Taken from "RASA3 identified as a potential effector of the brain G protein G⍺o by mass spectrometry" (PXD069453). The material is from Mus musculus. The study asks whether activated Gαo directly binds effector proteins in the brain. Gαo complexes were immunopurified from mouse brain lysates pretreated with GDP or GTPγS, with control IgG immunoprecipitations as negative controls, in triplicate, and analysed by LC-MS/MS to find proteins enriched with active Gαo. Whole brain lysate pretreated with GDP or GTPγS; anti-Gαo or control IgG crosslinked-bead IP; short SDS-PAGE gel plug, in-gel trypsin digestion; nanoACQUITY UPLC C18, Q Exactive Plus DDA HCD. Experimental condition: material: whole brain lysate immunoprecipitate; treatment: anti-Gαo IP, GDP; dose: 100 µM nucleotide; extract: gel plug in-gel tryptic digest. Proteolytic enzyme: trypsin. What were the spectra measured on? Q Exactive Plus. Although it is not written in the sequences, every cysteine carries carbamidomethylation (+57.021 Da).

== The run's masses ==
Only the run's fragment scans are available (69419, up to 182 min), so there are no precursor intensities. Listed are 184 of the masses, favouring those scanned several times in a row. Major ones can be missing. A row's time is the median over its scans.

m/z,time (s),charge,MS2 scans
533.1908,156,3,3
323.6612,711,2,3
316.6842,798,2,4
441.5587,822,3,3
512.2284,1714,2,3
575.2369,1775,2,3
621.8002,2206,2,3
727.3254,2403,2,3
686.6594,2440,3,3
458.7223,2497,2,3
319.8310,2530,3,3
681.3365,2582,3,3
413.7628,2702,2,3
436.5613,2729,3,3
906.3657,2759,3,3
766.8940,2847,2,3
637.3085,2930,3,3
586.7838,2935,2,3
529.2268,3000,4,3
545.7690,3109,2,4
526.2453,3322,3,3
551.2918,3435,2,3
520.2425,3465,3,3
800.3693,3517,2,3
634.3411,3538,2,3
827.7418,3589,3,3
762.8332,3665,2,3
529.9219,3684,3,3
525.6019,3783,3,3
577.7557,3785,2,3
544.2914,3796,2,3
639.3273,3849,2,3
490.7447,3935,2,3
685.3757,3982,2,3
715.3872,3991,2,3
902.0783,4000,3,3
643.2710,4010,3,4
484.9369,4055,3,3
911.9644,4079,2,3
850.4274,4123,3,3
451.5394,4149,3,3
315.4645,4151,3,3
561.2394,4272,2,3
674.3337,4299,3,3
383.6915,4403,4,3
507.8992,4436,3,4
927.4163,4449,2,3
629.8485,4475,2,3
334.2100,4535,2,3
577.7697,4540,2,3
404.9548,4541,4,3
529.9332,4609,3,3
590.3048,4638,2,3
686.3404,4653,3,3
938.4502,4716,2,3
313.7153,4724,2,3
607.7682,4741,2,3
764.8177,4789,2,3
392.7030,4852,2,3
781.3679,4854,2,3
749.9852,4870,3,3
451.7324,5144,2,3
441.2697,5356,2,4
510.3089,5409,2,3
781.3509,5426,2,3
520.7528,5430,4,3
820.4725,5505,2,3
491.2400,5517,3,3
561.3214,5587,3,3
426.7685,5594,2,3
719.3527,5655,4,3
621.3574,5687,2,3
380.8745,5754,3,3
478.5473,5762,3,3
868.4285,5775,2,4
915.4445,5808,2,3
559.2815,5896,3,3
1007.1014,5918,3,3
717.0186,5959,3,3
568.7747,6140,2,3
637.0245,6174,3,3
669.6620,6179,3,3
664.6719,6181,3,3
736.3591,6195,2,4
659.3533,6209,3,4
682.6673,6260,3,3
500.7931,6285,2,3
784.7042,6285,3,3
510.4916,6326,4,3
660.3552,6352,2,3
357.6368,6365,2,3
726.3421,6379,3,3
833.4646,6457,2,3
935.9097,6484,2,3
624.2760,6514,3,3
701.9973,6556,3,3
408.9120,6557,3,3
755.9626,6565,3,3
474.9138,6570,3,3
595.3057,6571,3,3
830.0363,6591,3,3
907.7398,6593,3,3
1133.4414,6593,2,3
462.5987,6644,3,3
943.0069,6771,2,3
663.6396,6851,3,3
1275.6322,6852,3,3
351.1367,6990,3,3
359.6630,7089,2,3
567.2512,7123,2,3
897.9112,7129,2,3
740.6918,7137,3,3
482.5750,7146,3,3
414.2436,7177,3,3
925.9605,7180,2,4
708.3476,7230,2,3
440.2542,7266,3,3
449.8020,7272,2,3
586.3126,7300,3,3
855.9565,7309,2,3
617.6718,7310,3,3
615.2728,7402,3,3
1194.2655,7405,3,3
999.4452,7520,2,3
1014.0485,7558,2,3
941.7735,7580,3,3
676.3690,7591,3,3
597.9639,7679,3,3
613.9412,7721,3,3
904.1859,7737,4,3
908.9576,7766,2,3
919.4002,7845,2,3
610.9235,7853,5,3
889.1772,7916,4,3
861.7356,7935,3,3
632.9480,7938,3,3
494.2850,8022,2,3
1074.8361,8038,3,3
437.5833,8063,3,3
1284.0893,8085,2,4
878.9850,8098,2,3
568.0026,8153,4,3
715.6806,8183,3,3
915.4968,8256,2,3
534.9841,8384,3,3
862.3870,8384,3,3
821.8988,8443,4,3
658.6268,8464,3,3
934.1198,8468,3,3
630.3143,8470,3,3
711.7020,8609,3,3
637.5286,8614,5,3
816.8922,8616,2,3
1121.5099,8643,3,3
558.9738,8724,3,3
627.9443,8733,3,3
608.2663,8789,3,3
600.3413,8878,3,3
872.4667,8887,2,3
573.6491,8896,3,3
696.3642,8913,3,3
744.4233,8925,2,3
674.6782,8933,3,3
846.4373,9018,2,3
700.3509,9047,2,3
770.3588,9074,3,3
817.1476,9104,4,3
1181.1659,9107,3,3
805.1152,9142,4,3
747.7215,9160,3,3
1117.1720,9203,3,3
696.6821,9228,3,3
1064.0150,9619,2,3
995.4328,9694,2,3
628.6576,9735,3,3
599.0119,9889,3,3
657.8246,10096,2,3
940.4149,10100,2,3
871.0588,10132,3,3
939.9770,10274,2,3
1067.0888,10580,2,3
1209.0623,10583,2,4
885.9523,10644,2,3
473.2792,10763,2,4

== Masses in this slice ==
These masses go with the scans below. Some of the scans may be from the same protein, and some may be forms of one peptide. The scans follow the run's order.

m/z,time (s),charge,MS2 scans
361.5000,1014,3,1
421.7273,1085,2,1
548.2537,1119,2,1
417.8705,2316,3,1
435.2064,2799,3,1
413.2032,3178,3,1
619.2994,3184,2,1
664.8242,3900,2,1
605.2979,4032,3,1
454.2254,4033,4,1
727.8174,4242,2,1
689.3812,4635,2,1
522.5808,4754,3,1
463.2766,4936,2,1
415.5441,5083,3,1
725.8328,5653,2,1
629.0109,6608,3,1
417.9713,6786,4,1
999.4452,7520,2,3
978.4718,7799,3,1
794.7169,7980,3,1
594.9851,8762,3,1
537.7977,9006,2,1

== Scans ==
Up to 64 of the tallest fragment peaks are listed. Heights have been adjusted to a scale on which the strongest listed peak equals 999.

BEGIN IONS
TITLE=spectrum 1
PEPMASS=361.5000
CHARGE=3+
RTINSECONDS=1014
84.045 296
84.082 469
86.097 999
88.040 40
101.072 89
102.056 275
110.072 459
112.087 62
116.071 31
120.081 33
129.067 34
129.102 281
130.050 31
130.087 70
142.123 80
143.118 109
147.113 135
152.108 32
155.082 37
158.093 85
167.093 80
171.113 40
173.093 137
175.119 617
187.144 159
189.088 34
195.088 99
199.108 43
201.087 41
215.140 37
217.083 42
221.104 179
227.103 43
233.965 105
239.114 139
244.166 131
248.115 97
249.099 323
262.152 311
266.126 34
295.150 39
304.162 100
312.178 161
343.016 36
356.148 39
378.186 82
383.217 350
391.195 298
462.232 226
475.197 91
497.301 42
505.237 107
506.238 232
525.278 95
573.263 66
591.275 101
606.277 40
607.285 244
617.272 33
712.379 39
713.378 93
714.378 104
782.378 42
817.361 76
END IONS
Marked peaks: 175.119 -> y1 | 304.162 -> y2 | 391.195 -> y3 | 462.232 -> y4 | 591.275 -> y5 | 266.126 -> b2 | 158.093 -> y1-17 | 573.263 -> y5-18 | 248.115 -> b2-18 | 249.099 -> b2-17 | 475.197 -> b4-17 | 101.072 -> a1 | 356.148 -> internal PEE | 84.045 -> Imm-E-18 | 102.056 -> Imm-E | 110.072 -> Imm-H | 112.087 -> Imm-R-17
ID: QHPEEASER, secure

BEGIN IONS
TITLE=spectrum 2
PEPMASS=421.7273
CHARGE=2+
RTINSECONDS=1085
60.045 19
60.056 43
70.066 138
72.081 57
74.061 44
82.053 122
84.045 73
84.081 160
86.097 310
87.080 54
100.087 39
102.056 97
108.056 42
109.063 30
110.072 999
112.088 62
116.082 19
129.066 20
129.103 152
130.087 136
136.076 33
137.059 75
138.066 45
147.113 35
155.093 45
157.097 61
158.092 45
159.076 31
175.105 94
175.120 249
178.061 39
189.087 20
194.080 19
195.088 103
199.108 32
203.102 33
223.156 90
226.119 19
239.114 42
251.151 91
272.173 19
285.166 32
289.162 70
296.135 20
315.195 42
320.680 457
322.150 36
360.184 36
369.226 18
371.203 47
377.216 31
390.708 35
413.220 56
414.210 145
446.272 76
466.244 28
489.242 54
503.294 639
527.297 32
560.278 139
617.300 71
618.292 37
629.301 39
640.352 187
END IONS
Marked peaks: 175.120 -> y1 | 446.272 -> y4 | 503.294 -> y5 | 640.352 -> y6 | 320.680 -> y6^2 | 371.203 -> y7^2 | 203.102 -> b2 | 158.092 -> y1-17 | 322.150 -> b3-18 | 74.061 -> a1 | 175.105 -> a2 | 159.076 -> internal SA | 195.088 -> internal HG | 239.114 -> internal TH | 296.135 -> internal THG | 60.045 -> Imm-S | 86.097 -> Imm-L/I | 110.072 -> Imm-H | 112.088 -> Imm-R-17
ID: TTHGSALR, secure

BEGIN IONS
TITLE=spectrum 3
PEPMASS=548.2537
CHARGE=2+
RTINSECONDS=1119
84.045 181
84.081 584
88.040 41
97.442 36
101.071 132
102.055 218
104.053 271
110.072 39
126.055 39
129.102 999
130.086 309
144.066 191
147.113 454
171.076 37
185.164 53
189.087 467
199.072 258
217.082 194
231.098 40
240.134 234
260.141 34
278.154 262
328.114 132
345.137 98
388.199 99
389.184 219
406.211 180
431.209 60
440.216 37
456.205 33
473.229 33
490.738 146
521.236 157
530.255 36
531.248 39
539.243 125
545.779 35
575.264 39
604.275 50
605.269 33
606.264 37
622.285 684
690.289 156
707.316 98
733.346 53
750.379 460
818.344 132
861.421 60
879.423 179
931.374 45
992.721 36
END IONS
Marked peaks: 147.113 -> y1 | 278.154 -> y2 | 406.211 -> y3 | 521.236 -> y4 | 622.285 -> y5 | 750.379 -> y6 | 879.423 -> y7 | 440.216 -> y7^2 | 490.738 -> y8^2 | 217.082 -> b2 | 575.264 -> b5 | 690.289 -> b6 | 818.344 -> b7 | 129.102 -> y1-18 | 130.086 -> y1-17 | 260.141 -> y2-18 | 388.199 -> y3-18 | 389.184 -> y3-17 | 604.275 -> y5-18 | 733.346 -> y6-17 | 861.421 -> y7-18 | 431.209 -> y7-18^2 | 199.072 -> b2-18 | 328.114 -> b3-18 | 456.205 -> b4-18 | 931.374 -> b8-18 | 88.040 -> a1 | 189.087 -> a2 | 539.243 -> prec-18^2 | 231.098 -> internal TE | 345.137 -> internal TDQ | 84.045 -> Imm-E-18 | 84.081 -> Imm-K-17 | 101.071 -> Imm-Q | 102.055 -> Imm-E | 104.053 -> Imm-M
ID: DTEKTDQMK, secure

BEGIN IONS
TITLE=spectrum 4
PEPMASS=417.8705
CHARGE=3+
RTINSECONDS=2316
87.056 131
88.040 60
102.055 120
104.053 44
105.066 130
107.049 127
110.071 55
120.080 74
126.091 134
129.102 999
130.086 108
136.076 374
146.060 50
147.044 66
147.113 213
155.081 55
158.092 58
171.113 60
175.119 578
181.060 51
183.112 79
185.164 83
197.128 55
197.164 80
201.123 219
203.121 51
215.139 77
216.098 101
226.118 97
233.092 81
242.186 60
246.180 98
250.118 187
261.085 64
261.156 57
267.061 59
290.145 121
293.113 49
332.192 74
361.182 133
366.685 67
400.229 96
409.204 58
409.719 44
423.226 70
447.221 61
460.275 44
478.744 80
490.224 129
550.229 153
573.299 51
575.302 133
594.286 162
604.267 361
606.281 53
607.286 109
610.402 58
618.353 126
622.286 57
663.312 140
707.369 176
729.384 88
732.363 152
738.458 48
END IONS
Marked peaks: 175.119 -> y1 | 290.145 -> y2 | 361.182 -> y3 | 490.224 -> y4 | 604.267 -> y5 | 732.363 -> y6 | 366.685 -> y6^2 | 423.226 -> y7^2 | 158.092 -> y1-17 | 478.744 -> y8-18^2 | 261.085 -> b2-17 | 87.056 -> a1 | 250.118 -> a2 | 88.040 -> Imm-D | 102.055 -> Imm-E | 136.076 -> Imm-Y
ID: NYEIKNEADR, secure

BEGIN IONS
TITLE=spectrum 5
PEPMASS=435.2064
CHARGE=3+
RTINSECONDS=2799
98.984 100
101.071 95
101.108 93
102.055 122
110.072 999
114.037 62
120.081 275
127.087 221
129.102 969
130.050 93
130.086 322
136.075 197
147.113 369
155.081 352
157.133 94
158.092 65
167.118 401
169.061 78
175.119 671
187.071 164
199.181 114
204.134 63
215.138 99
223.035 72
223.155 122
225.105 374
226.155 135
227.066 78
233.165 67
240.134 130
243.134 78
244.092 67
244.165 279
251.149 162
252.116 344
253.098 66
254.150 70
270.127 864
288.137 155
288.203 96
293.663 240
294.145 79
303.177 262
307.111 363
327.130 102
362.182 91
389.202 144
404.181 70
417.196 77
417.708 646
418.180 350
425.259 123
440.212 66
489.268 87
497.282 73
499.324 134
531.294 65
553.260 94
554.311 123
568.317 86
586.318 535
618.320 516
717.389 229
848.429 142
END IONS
Marked peaks: 147.113 -> y1 | 553.260 -> y4 | 251.149 -> b2 | 129.102 -> y1-18 | 130.086 -> y1-17 | 362.182 -> b3-18 | 223.155 -> a2 | 101.071 -> Imm-Q | 101.108 -> Imm-K | 102.055 -> Imm-E | 110.072 -> Imm-H | 120.081 -> Imm-F | 136.075 -> Imm-Y
ID: HLEFSHDQYK, probable

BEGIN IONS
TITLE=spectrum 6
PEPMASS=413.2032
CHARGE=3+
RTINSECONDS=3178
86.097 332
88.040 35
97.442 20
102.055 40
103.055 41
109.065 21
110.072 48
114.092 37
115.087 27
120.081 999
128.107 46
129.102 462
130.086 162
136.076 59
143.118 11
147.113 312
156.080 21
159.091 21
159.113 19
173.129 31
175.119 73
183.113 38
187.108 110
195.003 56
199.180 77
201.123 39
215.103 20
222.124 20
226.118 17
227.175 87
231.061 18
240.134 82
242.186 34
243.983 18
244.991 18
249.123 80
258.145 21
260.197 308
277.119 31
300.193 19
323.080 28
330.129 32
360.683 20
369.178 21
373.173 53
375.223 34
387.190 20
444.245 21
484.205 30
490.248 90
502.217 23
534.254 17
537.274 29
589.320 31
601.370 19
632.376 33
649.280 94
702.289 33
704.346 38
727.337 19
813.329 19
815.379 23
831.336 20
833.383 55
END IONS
Marked peaks: 147.113 -> y1 | 260.197 -> y2 | 375.223 -> y3 | 490.248 -> y4 | 589.320 -> y5 | 704.346 -> y6 | 833.383 -> y7 | 277.119 -> b2 | 534.254 -> b4 | 649.280 -> b5 | 129.102 -> y1-18 | 130.086 -> y1-17 | 242.186 -> y2-18 | 815.379 -> y7-18 | 249.123 -> a2 | 187.108 -> internal DV-28 | 215.103 -> internal DV | 231.061 -> internal DD | 240.134 -> internal EK-18 | 258.145 -> internal EK | 330.129 -> internal DVD | 373.173 -> internal KED | 502.217 -> internal EKED | 86.097 -> Imm-L/I | 88.040 -> Imm-D | 102.055 -> Imm-E | 120.081 -> Imm-F
ID: FEKEDVDDIK, secure

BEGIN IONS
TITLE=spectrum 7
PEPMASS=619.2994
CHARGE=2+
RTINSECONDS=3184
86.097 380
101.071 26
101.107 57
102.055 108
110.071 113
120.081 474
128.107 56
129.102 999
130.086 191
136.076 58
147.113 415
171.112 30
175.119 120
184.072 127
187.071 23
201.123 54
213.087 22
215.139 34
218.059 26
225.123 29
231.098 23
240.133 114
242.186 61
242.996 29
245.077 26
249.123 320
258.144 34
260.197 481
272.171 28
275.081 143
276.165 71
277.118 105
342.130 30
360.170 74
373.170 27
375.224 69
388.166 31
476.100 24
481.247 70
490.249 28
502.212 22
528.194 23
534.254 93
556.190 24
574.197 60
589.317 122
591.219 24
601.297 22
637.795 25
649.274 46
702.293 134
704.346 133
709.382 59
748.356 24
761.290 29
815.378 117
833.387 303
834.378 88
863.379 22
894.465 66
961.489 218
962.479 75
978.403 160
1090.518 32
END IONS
The same neutral mass as scan 6, at another charge and at about the same time. Recurring here: that scan's b5, y1, y2, y3, y4, y5, y6 and y7.
Marked peaks: 147.113 -> y1 | 260.197 -> y2 | 375.224 -> y3 | 490.249 -> y4 | 589.317 -> y5 | 704.346 -> y6 | 833.387 -> y7 | 961.489 -> y8 | 481.247 -> y8^2 | 1090.518 -> y9 | 277.118 -> b2 | 534.254 -> b4 | 649.274 -> b5 | 748.356 -> b6 | 863.379 -> b7 | 978.403 -> b8 | 129.102 -> y1-18 | 130.086 -> y1-17 | 242.186 -> y2-18 | 815.378 -> y7-18 | 249.123 -> a2 | 240.133 -> internal EK-18 | 245.077 -> internal ED | 258.144 -> internal EK | 373.170 -> internal KED | 502.212 -> internal EKED | 86.097 -> Imm-L/I | 101.107 -> Imm-K | 102.055 -> Imm-E | 120.081 -> Imm-F
ID: FEKEDVDDIK, secure

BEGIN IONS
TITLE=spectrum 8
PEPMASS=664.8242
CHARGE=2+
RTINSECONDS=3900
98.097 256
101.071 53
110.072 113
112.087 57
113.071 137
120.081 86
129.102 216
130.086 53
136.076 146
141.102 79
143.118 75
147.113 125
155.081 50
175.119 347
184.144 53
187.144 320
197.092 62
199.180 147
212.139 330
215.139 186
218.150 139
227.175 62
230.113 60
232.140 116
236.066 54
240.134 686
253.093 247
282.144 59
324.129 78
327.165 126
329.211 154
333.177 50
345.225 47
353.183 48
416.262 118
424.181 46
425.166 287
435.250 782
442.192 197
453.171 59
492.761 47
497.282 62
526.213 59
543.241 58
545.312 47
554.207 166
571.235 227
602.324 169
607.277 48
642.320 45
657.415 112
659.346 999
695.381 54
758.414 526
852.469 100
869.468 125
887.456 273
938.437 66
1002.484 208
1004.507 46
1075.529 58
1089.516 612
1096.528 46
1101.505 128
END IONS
Marked peaks: 175.119 -> y1 | 232.140 -> y2 | 345.225 -> y3 | 416.262 -> y4 | 602.324 -> y6 | 659.346 -> y7 | 758.414 -> y8 | 887.456 -> y9 | 1002.484 -> y10 | 1089.516 -> y11 | 240.134 -> b2 | 327.165 -> b3 | 442.192 -> b4 | 571.235 -> b5 | 642.320 -> y7-17 | 424.181 -> b4-18 | 425.166 -> b4-17 | 554.207 -> b5-17 | 98.097 -> a1 | 212.139 -> a2 | 543.241 -> a5 | 112.087 -> Imm-R-17
ID: [Delta:H(2)C(2)]-VNSDEVGGEALGR, probable

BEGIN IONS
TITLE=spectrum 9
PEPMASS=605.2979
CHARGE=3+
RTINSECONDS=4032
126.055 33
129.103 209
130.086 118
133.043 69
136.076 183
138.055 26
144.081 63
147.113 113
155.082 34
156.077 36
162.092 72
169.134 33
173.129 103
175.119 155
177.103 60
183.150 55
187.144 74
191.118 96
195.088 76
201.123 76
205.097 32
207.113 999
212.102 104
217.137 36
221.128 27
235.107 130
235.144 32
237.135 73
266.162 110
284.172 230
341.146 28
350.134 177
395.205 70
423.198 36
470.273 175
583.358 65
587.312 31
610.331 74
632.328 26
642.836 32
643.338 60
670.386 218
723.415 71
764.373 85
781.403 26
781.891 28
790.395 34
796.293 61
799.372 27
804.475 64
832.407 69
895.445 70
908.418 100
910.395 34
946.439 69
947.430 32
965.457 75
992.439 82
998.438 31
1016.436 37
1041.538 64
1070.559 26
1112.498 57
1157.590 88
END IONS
Marked peaks: 147.113 -> y1 | 284.172 -> y2 | 470.273 -> y4 | 583.358 -> y5 | 670.386 -> y6 | 1070.559 -> y11 | 1157.590 -> y12 | 790.395 -> y16^2 | 235.107 -> b2 | 350.134 -> b3 | 1016.436 -> b11 | 129.103 -> y1-18 | 130.086 -> y1-17 | 266.162 -> y2-18 | 998.438 -> b11-18 | 207.113 -> a2 | 173.129 -> internal SI-28 | 195.088 -> internal GH | 201.123 -> internal SI | 237.135 -> internal VH | 395.205 -> internal LGHS | 423.198 -> internal DLGH
ID: SFDLGHSGGTGQSISVHK, secure

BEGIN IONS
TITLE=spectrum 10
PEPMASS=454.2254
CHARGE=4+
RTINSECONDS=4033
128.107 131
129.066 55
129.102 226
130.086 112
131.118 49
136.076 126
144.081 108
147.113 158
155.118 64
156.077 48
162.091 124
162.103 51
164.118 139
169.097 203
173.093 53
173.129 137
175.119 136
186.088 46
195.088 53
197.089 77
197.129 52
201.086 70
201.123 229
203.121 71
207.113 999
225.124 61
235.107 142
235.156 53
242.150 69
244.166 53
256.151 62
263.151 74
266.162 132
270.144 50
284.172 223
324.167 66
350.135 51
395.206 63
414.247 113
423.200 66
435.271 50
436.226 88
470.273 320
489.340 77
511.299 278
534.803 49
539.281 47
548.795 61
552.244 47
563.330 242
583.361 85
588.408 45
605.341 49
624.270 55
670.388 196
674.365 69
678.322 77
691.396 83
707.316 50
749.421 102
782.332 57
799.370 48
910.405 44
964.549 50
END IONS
The same neutral mass as scan 9, at another charge and at about the same time. The peaks in common include that scan's b2, b3, y1, y2, y4, y5 and y6.
Marked peaks: 147.113 -> y1 | 284.172 -> y2 | 470.273 -> y4 | 583.361 -> y5 | 670.388 -> y6 | 235.107 -> b2 | 350.135 -> b3 | 129.102 -> y1-18 | 130.086 -> y1-17 | 266.162 -> y2-18 | 707.316 -> b15-18^2 | 207.113 -> a2 | 324.167 -> internal SVH | 395.206 -> internal LGHS | 423.200 -> internal DLGH
ID: SFDLGHSGGTGQSISVHK, probable

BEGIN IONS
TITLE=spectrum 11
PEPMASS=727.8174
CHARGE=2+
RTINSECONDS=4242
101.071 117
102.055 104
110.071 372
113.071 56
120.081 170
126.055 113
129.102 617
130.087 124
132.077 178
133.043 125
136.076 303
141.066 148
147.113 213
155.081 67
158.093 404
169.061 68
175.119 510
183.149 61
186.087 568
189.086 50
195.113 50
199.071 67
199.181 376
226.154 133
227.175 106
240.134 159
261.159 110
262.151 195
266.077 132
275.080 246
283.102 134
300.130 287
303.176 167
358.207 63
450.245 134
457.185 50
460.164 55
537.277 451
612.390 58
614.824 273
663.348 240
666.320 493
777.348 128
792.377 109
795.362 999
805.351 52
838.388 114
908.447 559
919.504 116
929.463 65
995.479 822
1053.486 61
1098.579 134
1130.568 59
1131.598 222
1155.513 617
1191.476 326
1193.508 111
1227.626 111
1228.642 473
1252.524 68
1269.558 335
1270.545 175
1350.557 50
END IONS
Marked peaks: 175.119 -> y1 | 303.176 -> y2 | 450.245 -> y3 | 537.277 -> y4 | 666.320 -> y5 | 795.362 -> y6 | 908.447 -> y7 | 995.479 -> y8 | 1155.513 -> y9 | 1269.558 -> y10 | 186.087 -> b2 | 300.130 -> b3 | 460.164 -> b4 | 777.348 -> y6-18 | 1252.524 -> y10-17 | 169.061 -> b2-17 | 283.102 -> b3-17 | 158.093 -> a2 | 275.080 -> internal NC | 101.071 -> Imm-Q | 102.055 -> Imm-E | 120.081 -> Imm-F | 133.043 -> Imm-C(cam)
ID: NANCSIEESFQR, secure

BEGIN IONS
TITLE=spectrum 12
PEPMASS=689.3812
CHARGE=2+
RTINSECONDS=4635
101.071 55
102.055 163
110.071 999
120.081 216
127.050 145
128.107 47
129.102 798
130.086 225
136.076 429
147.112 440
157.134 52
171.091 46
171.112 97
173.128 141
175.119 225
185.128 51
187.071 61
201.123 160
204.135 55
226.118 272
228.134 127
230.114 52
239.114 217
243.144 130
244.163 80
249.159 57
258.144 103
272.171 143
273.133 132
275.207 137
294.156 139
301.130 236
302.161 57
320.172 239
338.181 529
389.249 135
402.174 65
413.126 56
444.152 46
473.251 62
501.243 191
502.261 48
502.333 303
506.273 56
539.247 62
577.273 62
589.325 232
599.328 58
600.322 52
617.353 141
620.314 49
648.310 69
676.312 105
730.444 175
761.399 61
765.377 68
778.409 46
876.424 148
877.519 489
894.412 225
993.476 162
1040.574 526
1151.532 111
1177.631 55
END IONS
Marked peaks: 147.112 -> y1 | 275.207 -> y2 | 389.249 -> y3 | 502.333 -> y4 | 617.353 -> y5 | 730.444 -> y6 | 877.519 -> y7 | 1040.574 -> y8 | 1177.631 -> y9 | 589.325 -> y9^2 | 201.123 -> b2 | 338.181 -> b3 | 501.243 -> b4 | 648.310 -> b5 | 761.399 -> b6 | 876.424 -> b7 | 129.102 -> y1-18 | 130.086 -> y1-17 | 320.172 -> b3-18 | 173.128 -> a2 | 473.251 -> a4 | 620.314 -> a5 | 228.134 -> internal LN | 239.114 -> internal TH | 243.144 -> internal NK | 273.133 -> internal HY-28 | 301.130 -> internal HY | 402.174 -> internal THY | 539.247 -> internal YFID | 110.071 -> Imm-H | 120.081 -> Imm-F | 136.076 -> Imm-Y
ID: VTHYFIDLNKK, secure

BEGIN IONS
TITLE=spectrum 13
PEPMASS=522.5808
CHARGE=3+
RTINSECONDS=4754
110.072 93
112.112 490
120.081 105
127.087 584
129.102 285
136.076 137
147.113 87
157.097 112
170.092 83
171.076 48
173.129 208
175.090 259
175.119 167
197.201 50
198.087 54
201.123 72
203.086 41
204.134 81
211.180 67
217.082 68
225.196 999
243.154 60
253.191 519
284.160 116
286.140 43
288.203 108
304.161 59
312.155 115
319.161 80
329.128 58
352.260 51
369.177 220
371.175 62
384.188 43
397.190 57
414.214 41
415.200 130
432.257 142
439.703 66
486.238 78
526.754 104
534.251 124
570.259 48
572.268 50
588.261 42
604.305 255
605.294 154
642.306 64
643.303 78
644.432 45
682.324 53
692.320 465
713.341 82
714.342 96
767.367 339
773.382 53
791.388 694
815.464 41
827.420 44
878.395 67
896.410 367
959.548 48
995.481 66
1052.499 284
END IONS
Marked peaks: 175.119 -> y1 | 304.161 -> y2 | 312.155 -> b3 | 767.367 -> b7 | 384.188 -> b7^2 | 284.160 -> a3 | 110.072 -> Imm-H
ID: VPDRDSPSHSSPER, probable

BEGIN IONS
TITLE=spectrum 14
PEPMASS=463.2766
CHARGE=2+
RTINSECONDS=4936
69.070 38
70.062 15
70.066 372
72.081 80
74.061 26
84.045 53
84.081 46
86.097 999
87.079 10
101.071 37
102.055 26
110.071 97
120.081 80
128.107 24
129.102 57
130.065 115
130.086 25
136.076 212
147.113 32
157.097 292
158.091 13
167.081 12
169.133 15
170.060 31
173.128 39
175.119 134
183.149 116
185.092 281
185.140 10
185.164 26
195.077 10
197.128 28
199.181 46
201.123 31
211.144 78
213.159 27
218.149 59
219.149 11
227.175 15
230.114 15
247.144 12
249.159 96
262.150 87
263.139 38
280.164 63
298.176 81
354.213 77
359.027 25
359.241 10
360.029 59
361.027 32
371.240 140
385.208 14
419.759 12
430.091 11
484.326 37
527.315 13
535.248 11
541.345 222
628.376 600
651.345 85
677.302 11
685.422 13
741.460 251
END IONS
Marked peaks: 175.119 -> y1 | 371.240 -> y3 | 484.326 -> y4 | 541.345 -> y5 | 628.376 -> y6 | 741.460 -> y7 | 419.759 -> y8^2 | 185.092 -> b2 | 298.176 -> b3 | 385.208 -> b4 | 158.091 -> y1-17 | 354.213 -> y3-17 | 167.081 -> b2-18 | 280.164 -> b3-18 | 157.097 -> a2 | 169.133 -> internal PV-28 | 173.128 -> internal LS-28 | 183.149 -> internal PL-28 | 197.128 -> internal PV | 201.123 -> internal LS | 211.144 -> internal PL | 70.066 -> Imm-P | 72.081 -> Imm-V | 86.097 -> Imm-L/I
ID: SPLSGIPVR, secure

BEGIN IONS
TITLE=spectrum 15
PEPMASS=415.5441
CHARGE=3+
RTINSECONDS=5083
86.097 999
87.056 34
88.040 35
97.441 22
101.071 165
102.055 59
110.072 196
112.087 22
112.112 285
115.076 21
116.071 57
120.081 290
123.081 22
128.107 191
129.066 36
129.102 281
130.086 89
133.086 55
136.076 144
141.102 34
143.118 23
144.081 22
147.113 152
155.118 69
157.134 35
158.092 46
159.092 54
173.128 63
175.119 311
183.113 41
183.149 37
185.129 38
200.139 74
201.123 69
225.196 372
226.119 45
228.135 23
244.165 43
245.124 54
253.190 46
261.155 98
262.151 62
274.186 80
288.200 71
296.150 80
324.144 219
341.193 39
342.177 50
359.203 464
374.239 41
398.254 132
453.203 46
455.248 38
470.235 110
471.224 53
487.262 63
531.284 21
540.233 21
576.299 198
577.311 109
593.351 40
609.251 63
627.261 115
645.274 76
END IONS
Marked peaks: 175.119 -> y1 | 262.151 -> y2 | 359.203 -> y3 | 487.262 -> y4 | 324.144 -> b2 | 645.274 -> b5 | 158.092 -> y1-17 | 245.124 -> y2-17 | 341.193 -> y3-18 | 342.177 -> y3-17 | 470.235 -> y4-17 | 453.203 -> b3-18 | 540.233 -> b4-18 | 627.261 -> b5-18 | 296.150 -> a2 | 173.128 -> internal SL-28 | 183.113 -> internal SL-18 | 201.123 -> internal SL | 226.119 -> internal QP | 86.097 -> Imm-L/I | 101.071 -> Imm-Q | 110.072 -> Imm-H | 112.087 -> Imm-R-17 | 120.081 -> Imm-F | 159.092 -> Imm-W
ID: HWFSSLQPSR, secure

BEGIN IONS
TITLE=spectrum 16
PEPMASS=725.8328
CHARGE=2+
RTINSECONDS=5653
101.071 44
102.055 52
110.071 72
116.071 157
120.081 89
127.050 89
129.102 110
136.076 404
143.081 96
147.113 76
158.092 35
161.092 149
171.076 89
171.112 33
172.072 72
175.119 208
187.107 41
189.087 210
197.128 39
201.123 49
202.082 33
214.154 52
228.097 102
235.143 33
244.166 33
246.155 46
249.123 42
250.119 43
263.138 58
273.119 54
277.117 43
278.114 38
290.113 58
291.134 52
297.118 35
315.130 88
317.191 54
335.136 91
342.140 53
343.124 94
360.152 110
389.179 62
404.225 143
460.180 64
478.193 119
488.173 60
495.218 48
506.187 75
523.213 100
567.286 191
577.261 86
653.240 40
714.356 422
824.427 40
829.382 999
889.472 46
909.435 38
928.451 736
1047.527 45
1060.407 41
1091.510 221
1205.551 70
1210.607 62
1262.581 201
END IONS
Marked peaks: 175.119 -> y1 | 246.155 -> y2 | 317.191 -> y3 | 404.225 -> y4 | 567.286 -> y5 | 714.356 -> y6 | 829.382 -> y7 | 928.451 -> y8 | 1091.510 -> y9 | 1205.551 -> y10 | 1262.581 -> y11 | 189.087 -> b2 | 360.152 -> b4 | 523.213 -> b5 | 158.092 -> y1-17 | 171.076 -> b2-18 | 228.097 -> b3-18 | 342.140 -> b4-18 | 343.124 -> b4-17 | 506.187 -> b5-17 | 161.092 -> a2 | 495.218 -> a5 | 143.081 -> internal AA | 172.072 -> internal GN | 235.143 -> internal YV-28 | 250.119 -> internal NY-28 | 263.138 -> internal YV | 273.119 -> internal TGN | 278.114 -> internal NY | 335.136 -> internal GNY | 120.081 -> Imm-F | 136.076 -> Imm-Y
ID: STGNYVDFYSAAR, probable

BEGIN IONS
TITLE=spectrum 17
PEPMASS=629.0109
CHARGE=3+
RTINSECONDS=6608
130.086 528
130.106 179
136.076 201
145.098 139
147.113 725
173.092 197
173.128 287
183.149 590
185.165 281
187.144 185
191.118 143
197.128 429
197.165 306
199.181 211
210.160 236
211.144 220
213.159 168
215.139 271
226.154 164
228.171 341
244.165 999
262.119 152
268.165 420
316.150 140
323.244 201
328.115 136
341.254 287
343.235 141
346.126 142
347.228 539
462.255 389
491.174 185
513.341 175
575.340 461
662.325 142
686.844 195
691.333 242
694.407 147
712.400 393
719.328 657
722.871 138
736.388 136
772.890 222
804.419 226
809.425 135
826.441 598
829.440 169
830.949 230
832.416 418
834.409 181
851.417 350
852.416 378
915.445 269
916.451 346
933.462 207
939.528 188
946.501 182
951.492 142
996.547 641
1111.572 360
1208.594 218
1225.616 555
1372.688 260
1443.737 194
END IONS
Marked peaks: 147.113 -> y1 | 347.228 -> y3 | 462.255 -> y4 | 575.340 -> y5 | 712.400 -> y6 | 826.441 -> y7 | 939.528 -> y8 | 996.547 -> y9 | 1111.572 -> y10 | 1225.616 -> y11 | 1372.688 -> y12 | 686.844 -> y12^2 | 772.890 -> y14^2 | 228.171 -> b2 | 341.254 -> b3 | 513.341 -> b5 | 946.501 -> b9 | 130.086 -> y1-17 | 1208.594 -> y11-17 | 210.160 -> b2-18 | 211.144 -> b2-17 | 323.244 -> b3-18 | 804.419 -> b15-18^2 | 145.098 -> internal TA-28 | 173.092 -> internal TA | 185.165 -> internal VI-28 | 187.144 -> internal IT-28 | 197.128 -> internal IT-18 | 213.159 -> internal VI | 215.139 -> internal IT | 262.119 -> internal FN | 316.150 -> internal LDS
ID: KVITAFNDGLNHLDSLK, secure

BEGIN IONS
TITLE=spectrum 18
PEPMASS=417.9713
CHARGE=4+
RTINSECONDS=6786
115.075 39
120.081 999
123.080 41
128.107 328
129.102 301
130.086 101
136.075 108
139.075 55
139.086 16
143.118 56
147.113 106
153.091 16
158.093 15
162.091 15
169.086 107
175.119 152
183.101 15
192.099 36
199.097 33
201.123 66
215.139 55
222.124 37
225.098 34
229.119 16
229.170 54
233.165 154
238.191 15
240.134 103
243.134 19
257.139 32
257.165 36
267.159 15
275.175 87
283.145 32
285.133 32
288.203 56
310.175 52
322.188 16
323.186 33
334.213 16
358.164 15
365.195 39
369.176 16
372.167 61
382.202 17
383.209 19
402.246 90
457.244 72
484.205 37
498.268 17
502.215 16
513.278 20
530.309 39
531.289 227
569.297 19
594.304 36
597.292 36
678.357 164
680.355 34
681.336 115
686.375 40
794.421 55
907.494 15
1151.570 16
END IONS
Marked peaks: 147.113 -> y1 | 310.175 -> y2 | 457.244 -> y3 | 594.304 -> y4 | 681.336 -> y5 | 794.421 -> y6 | 907.494 -> y7 | 1151.570 -> y9 | 680.355 -> b11^2 | 129.102 -> y1-18 | 130.086 -> y1-17 | 233.165 -> a2 | 372.167 -> internal SHF | 502.215 -> internal EKED | 120.081 -> Imm-F | 136.075 -> Imm-Y
ID: FIEKEDLLSHFYK, secure

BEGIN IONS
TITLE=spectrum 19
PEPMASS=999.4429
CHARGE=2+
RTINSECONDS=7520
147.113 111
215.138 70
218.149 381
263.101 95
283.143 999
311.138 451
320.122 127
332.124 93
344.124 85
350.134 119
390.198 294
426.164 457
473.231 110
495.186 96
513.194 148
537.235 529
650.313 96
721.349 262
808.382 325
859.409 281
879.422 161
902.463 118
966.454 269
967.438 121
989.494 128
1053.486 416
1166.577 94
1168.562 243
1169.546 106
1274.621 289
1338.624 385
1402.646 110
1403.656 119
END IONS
Marked peaks: 147.113 -> y1 | 218.149 -> y2 | 390.198 -> y4 | 537.235 -> y5 | 650.313 -> y6 | 721.349 -> y7 | 808.382 -> y8 | 879.422 -> y9 | 966.454 -> y10 | 1053.486 -> y11 | 1166.577 -> y12 | 1338.624 -> y14 | 311.138 -> b2 | 426.164 -> b3 | 513.194 -> b4 | 473.231 -> y5-64 | 989.494 -> y11-64 | 1274.621 -> y14-64 | 495.186 -> b4-18 | 283.143 -> a2 | 967.438 -> prec-64^2 | 263.101 -> internal FD | 320.122 -> internal FGD | 332.124 -> internal FDS-18 | 350.134 -> internal FDS
ID: YFDSFGDLSSASAIM[Oxidation]GN[Deamidated]AK, secure

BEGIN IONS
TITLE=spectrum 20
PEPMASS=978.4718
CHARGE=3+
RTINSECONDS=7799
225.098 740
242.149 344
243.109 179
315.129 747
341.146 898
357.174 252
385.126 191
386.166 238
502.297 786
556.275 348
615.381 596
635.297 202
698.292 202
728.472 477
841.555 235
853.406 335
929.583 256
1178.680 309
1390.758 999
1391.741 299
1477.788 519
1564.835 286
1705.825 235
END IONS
Marked peaks: 502.297 -> y4 | 615.381 -> y5 | 728.472 -> y6 | 841.555 -> y7 | 1178.680 -> y10 | 1390.758 -> y12 | 1477.788 -> y13 | 1564.835 -> y14 | 242.149 -> b3 | 357.174 -> b4 | 556.275 -> b6 | 225.098 -> internal HS | 243.109 -> internal NQ | 315.129 -> internal ADQ | 386.166 -> internal ADQA
ID: AVADQAMQDNSTHSSPDSYSLLLNQLK, probable

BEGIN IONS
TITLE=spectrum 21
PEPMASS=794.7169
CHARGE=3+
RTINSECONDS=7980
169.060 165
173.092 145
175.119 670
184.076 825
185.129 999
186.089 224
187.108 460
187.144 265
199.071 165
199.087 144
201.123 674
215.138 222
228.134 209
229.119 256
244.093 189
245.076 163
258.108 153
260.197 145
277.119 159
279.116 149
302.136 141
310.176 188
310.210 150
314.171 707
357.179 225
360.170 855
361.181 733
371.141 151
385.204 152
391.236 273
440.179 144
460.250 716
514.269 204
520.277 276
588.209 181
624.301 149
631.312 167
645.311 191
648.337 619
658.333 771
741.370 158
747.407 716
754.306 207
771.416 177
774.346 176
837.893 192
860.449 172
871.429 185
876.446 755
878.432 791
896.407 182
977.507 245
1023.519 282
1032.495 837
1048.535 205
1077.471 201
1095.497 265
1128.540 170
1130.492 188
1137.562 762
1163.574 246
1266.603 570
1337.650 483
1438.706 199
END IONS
Marked peaks: 260.197 -> y2 | 391.236 -> y3 | 520.277 -> y4 | 648.337 -> y5 | 747.407 -> y6 | 876.446 -> y7 | 1023.519 -> y8 | 1137.562 -> y9 | 1266.603 -> y10 | 1337.650 -> y11 | 185.129 -> b2 | 314.171 -> b3 | 385.204 -> b4 | 631.312 -> y5-17 | 741.370 -> b8-18 | 302.136 -> internal TAE | 357.179 -> internal EVQ
ID: AIEASSTVGQTAENFEVQEMLK, probable

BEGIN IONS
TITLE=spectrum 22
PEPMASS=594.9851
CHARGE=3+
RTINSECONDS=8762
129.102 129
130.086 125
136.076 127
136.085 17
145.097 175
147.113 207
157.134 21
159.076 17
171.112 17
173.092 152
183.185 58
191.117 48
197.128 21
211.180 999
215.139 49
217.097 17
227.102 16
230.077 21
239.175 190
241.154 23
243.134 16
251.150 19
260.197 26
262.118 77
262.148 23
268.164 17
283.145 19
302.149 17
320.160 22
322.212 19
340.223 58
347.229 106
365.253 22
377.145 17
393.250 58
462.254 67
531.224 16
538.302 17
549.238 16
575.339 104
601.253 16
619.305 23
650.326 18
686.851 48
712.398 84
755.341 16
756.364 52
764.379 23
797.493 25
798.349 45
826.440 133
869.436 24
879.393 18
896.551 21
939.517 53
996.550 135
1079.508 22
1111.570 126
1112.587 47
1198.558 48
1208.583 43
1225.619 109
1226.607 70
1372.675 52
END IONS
Against scan 17, the neutral mass is about 102.08 Da lighter. Recurring here: that scan's y6, y7, y8, y9, y10, y11, y12 and y12^2. Shifted by that mass: scan 17's b3 to 239.175 (b2 here).
Marked peaks: 147.113 -> y1 | 260.197 -> y2 | 347.229 -> y3 | 462.254 -> y4 | 575.339 -> y5 | 712.398 -> y6 | 826.440 -> y7 | 939.517 -> y8 | 996.550 -> y9 | 1111.570 -> y10 | 1225.619 -> y11 | 1372.675 -> y12 | 686.851 -> y12^2 | 239.175 -> b2 | 340.223 -> b3 | 129.102 -> y1-18 | 130.086 -> y1-17 | 764.379 -> y14-17^2 | 322.212 -> b3-18 | 393.250 -> b4-18 | 211.180 -> a2 | 145.097 -> internal TA-28 | 171.112 -> internal GL | 173.092 -> internal TA | 197.128 -> internal IT-18 | 215.139 -> internal IT | 230.077 -> internal ND | 251.150 -> internal HL | 262.118 -> internal FN | 302.149 -> internal TAF-18 | 320.160 -> internal TAF | 377.145 -> internal FND
ID: [Delta:H(2)C(2)]-VITAFNDGLNHLDSLK, probable

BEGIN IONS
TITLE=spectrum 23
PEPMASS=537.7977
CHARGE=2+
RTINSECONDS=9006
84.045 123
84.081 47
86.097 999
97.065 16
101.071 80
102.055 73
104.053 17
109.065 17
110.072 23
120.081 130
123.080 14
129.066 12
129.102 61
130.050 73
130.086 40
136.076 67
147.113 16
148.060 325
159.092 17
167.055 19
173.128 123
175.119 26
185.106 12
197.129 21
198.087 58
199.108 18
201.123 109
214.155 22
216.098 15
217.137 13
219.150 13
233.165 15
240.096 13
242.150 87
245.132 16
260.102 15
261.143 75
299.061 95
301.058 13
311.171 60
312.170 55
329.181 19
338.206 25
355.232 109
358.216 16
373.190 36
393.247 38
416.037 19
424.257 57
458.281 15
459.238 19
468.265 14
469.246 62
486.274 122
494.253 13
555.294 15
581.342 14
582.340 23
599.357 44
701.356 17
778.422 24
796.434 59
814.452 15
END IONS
Marked peaks: 148.060 -> y1 | 261.143 -> y2 | 242.150 -> b2 | 355.232 -> b3 | 486.274 -> b4 | 599.357 -> b5 | 814.452 -> b7 | 130.050 -> y1-18 | 338.206 -> b3-17 | 468.265 -> b4-18 | 469.246 -> b4-17 | 581.342 -> b5-18 | 796.434 -> b7-18 | 101.071 -> a1 | 214.155 -> a2 | 458.281 -> a4 | 173.128 -> internal SL-28 | 198.087 -> internal QS-18 | 201.123 -> internal SL | 216.098 -> internal QS | 217.137 -> internal LM-28 | 245.132 -> internal LM | 311.171 -> internal LQS-18 | 329.181 -> internal LQS | 358.216 -> internal LLM | 373.190 -> internal MLQ | 84.045 -> Imm-E-18 | 86.097 -> Imm-L/I | 102.055 -> Imm-E | 104.053 -> Imm-M
ID: QLLMLQSLE, secure

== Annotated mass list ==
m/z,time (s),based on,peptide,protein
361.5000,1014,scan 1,QHPEEASER,Tjp1
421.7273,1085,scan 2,TTHGSALR,Specc1
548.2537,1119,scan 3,DTEKTDQMK,Flii
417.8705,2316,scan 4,NYEIKNEADR,Arpc3
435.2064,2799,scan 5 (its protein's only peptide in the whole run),HLEFSHDQYK,Nans (rests on one peptide)
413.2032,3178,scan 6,FEKEDVDDIK,Snap47
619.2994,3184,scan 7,FEKEDVDDIK,Snap47
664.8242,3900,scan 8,[Delta:H(2)C(2)]-VNSDEVGGEALGR,Hbb-b1 (or a close relative)
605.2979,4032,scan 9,SFDLGHSGGTGQSISVHK,Specc1
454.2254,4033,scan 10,SFDLGHSGGTGQSISVHK,Specc1
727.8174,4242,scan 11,NANCSIEESFQR,Hmgcl
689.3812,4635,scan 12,VTHYFIDLNKK,Phyhip
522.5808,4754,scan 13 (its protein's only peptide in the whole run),VPDRDSPSHSSPER,Abr (rests on one peptide)
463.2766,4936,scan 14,SPLSGIPVR,Specc1
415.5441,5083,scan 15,HWFSSLQPSR,Snap47
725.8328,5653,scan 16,STGNYVDFYSAAR,-
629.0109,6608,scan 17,KVITAFNDGLNHLDSLK,Hbb-b1 (or a close relative)
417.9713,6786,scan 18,FIEKEDLLSHFYK,Lpgat1
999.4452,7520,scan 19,YFDSFGDLSSASAIM[Oxidation]GN[Deamidated]AK,Hbb-b1 (or a close relative)
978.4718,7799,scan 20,AVADQAMQDNSTHSSPDSYSLLLNQLK,Myo5b
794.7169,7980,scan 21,AIEASSTVGQTAENFEVQEMLK,Specc1
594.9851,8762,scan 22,[Delta:H(2)C(2)]-VITAFNDGLNHLDSLK,Hbb-b1 (or a close relative)
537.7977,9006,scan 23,QLLMLQSLE,Ap2s1

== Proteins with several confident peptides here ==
- Scans 2, 9, 10, 14 and 21: 4 peptides of Cytospin-B (Specc1, Q5SXY1). These scans cover residues 302-309, 564-585, 826-843 and 847-855 of its 1067 residues.
- Scans 6, 7 and 15: 2 peptides of Synaptosomal-associated protein 47 (Snap47, Q8R570). These scans cover residues 78-87 and 249-258 of its 413 residues.
- Scans 8, 17, 19 and 22: 4 peptides of Hemoglobin subunit beta-1 (Hbb-b1, P02088). These scans cover residues 19-31, 42-60 and 67-83 of its 147 residues.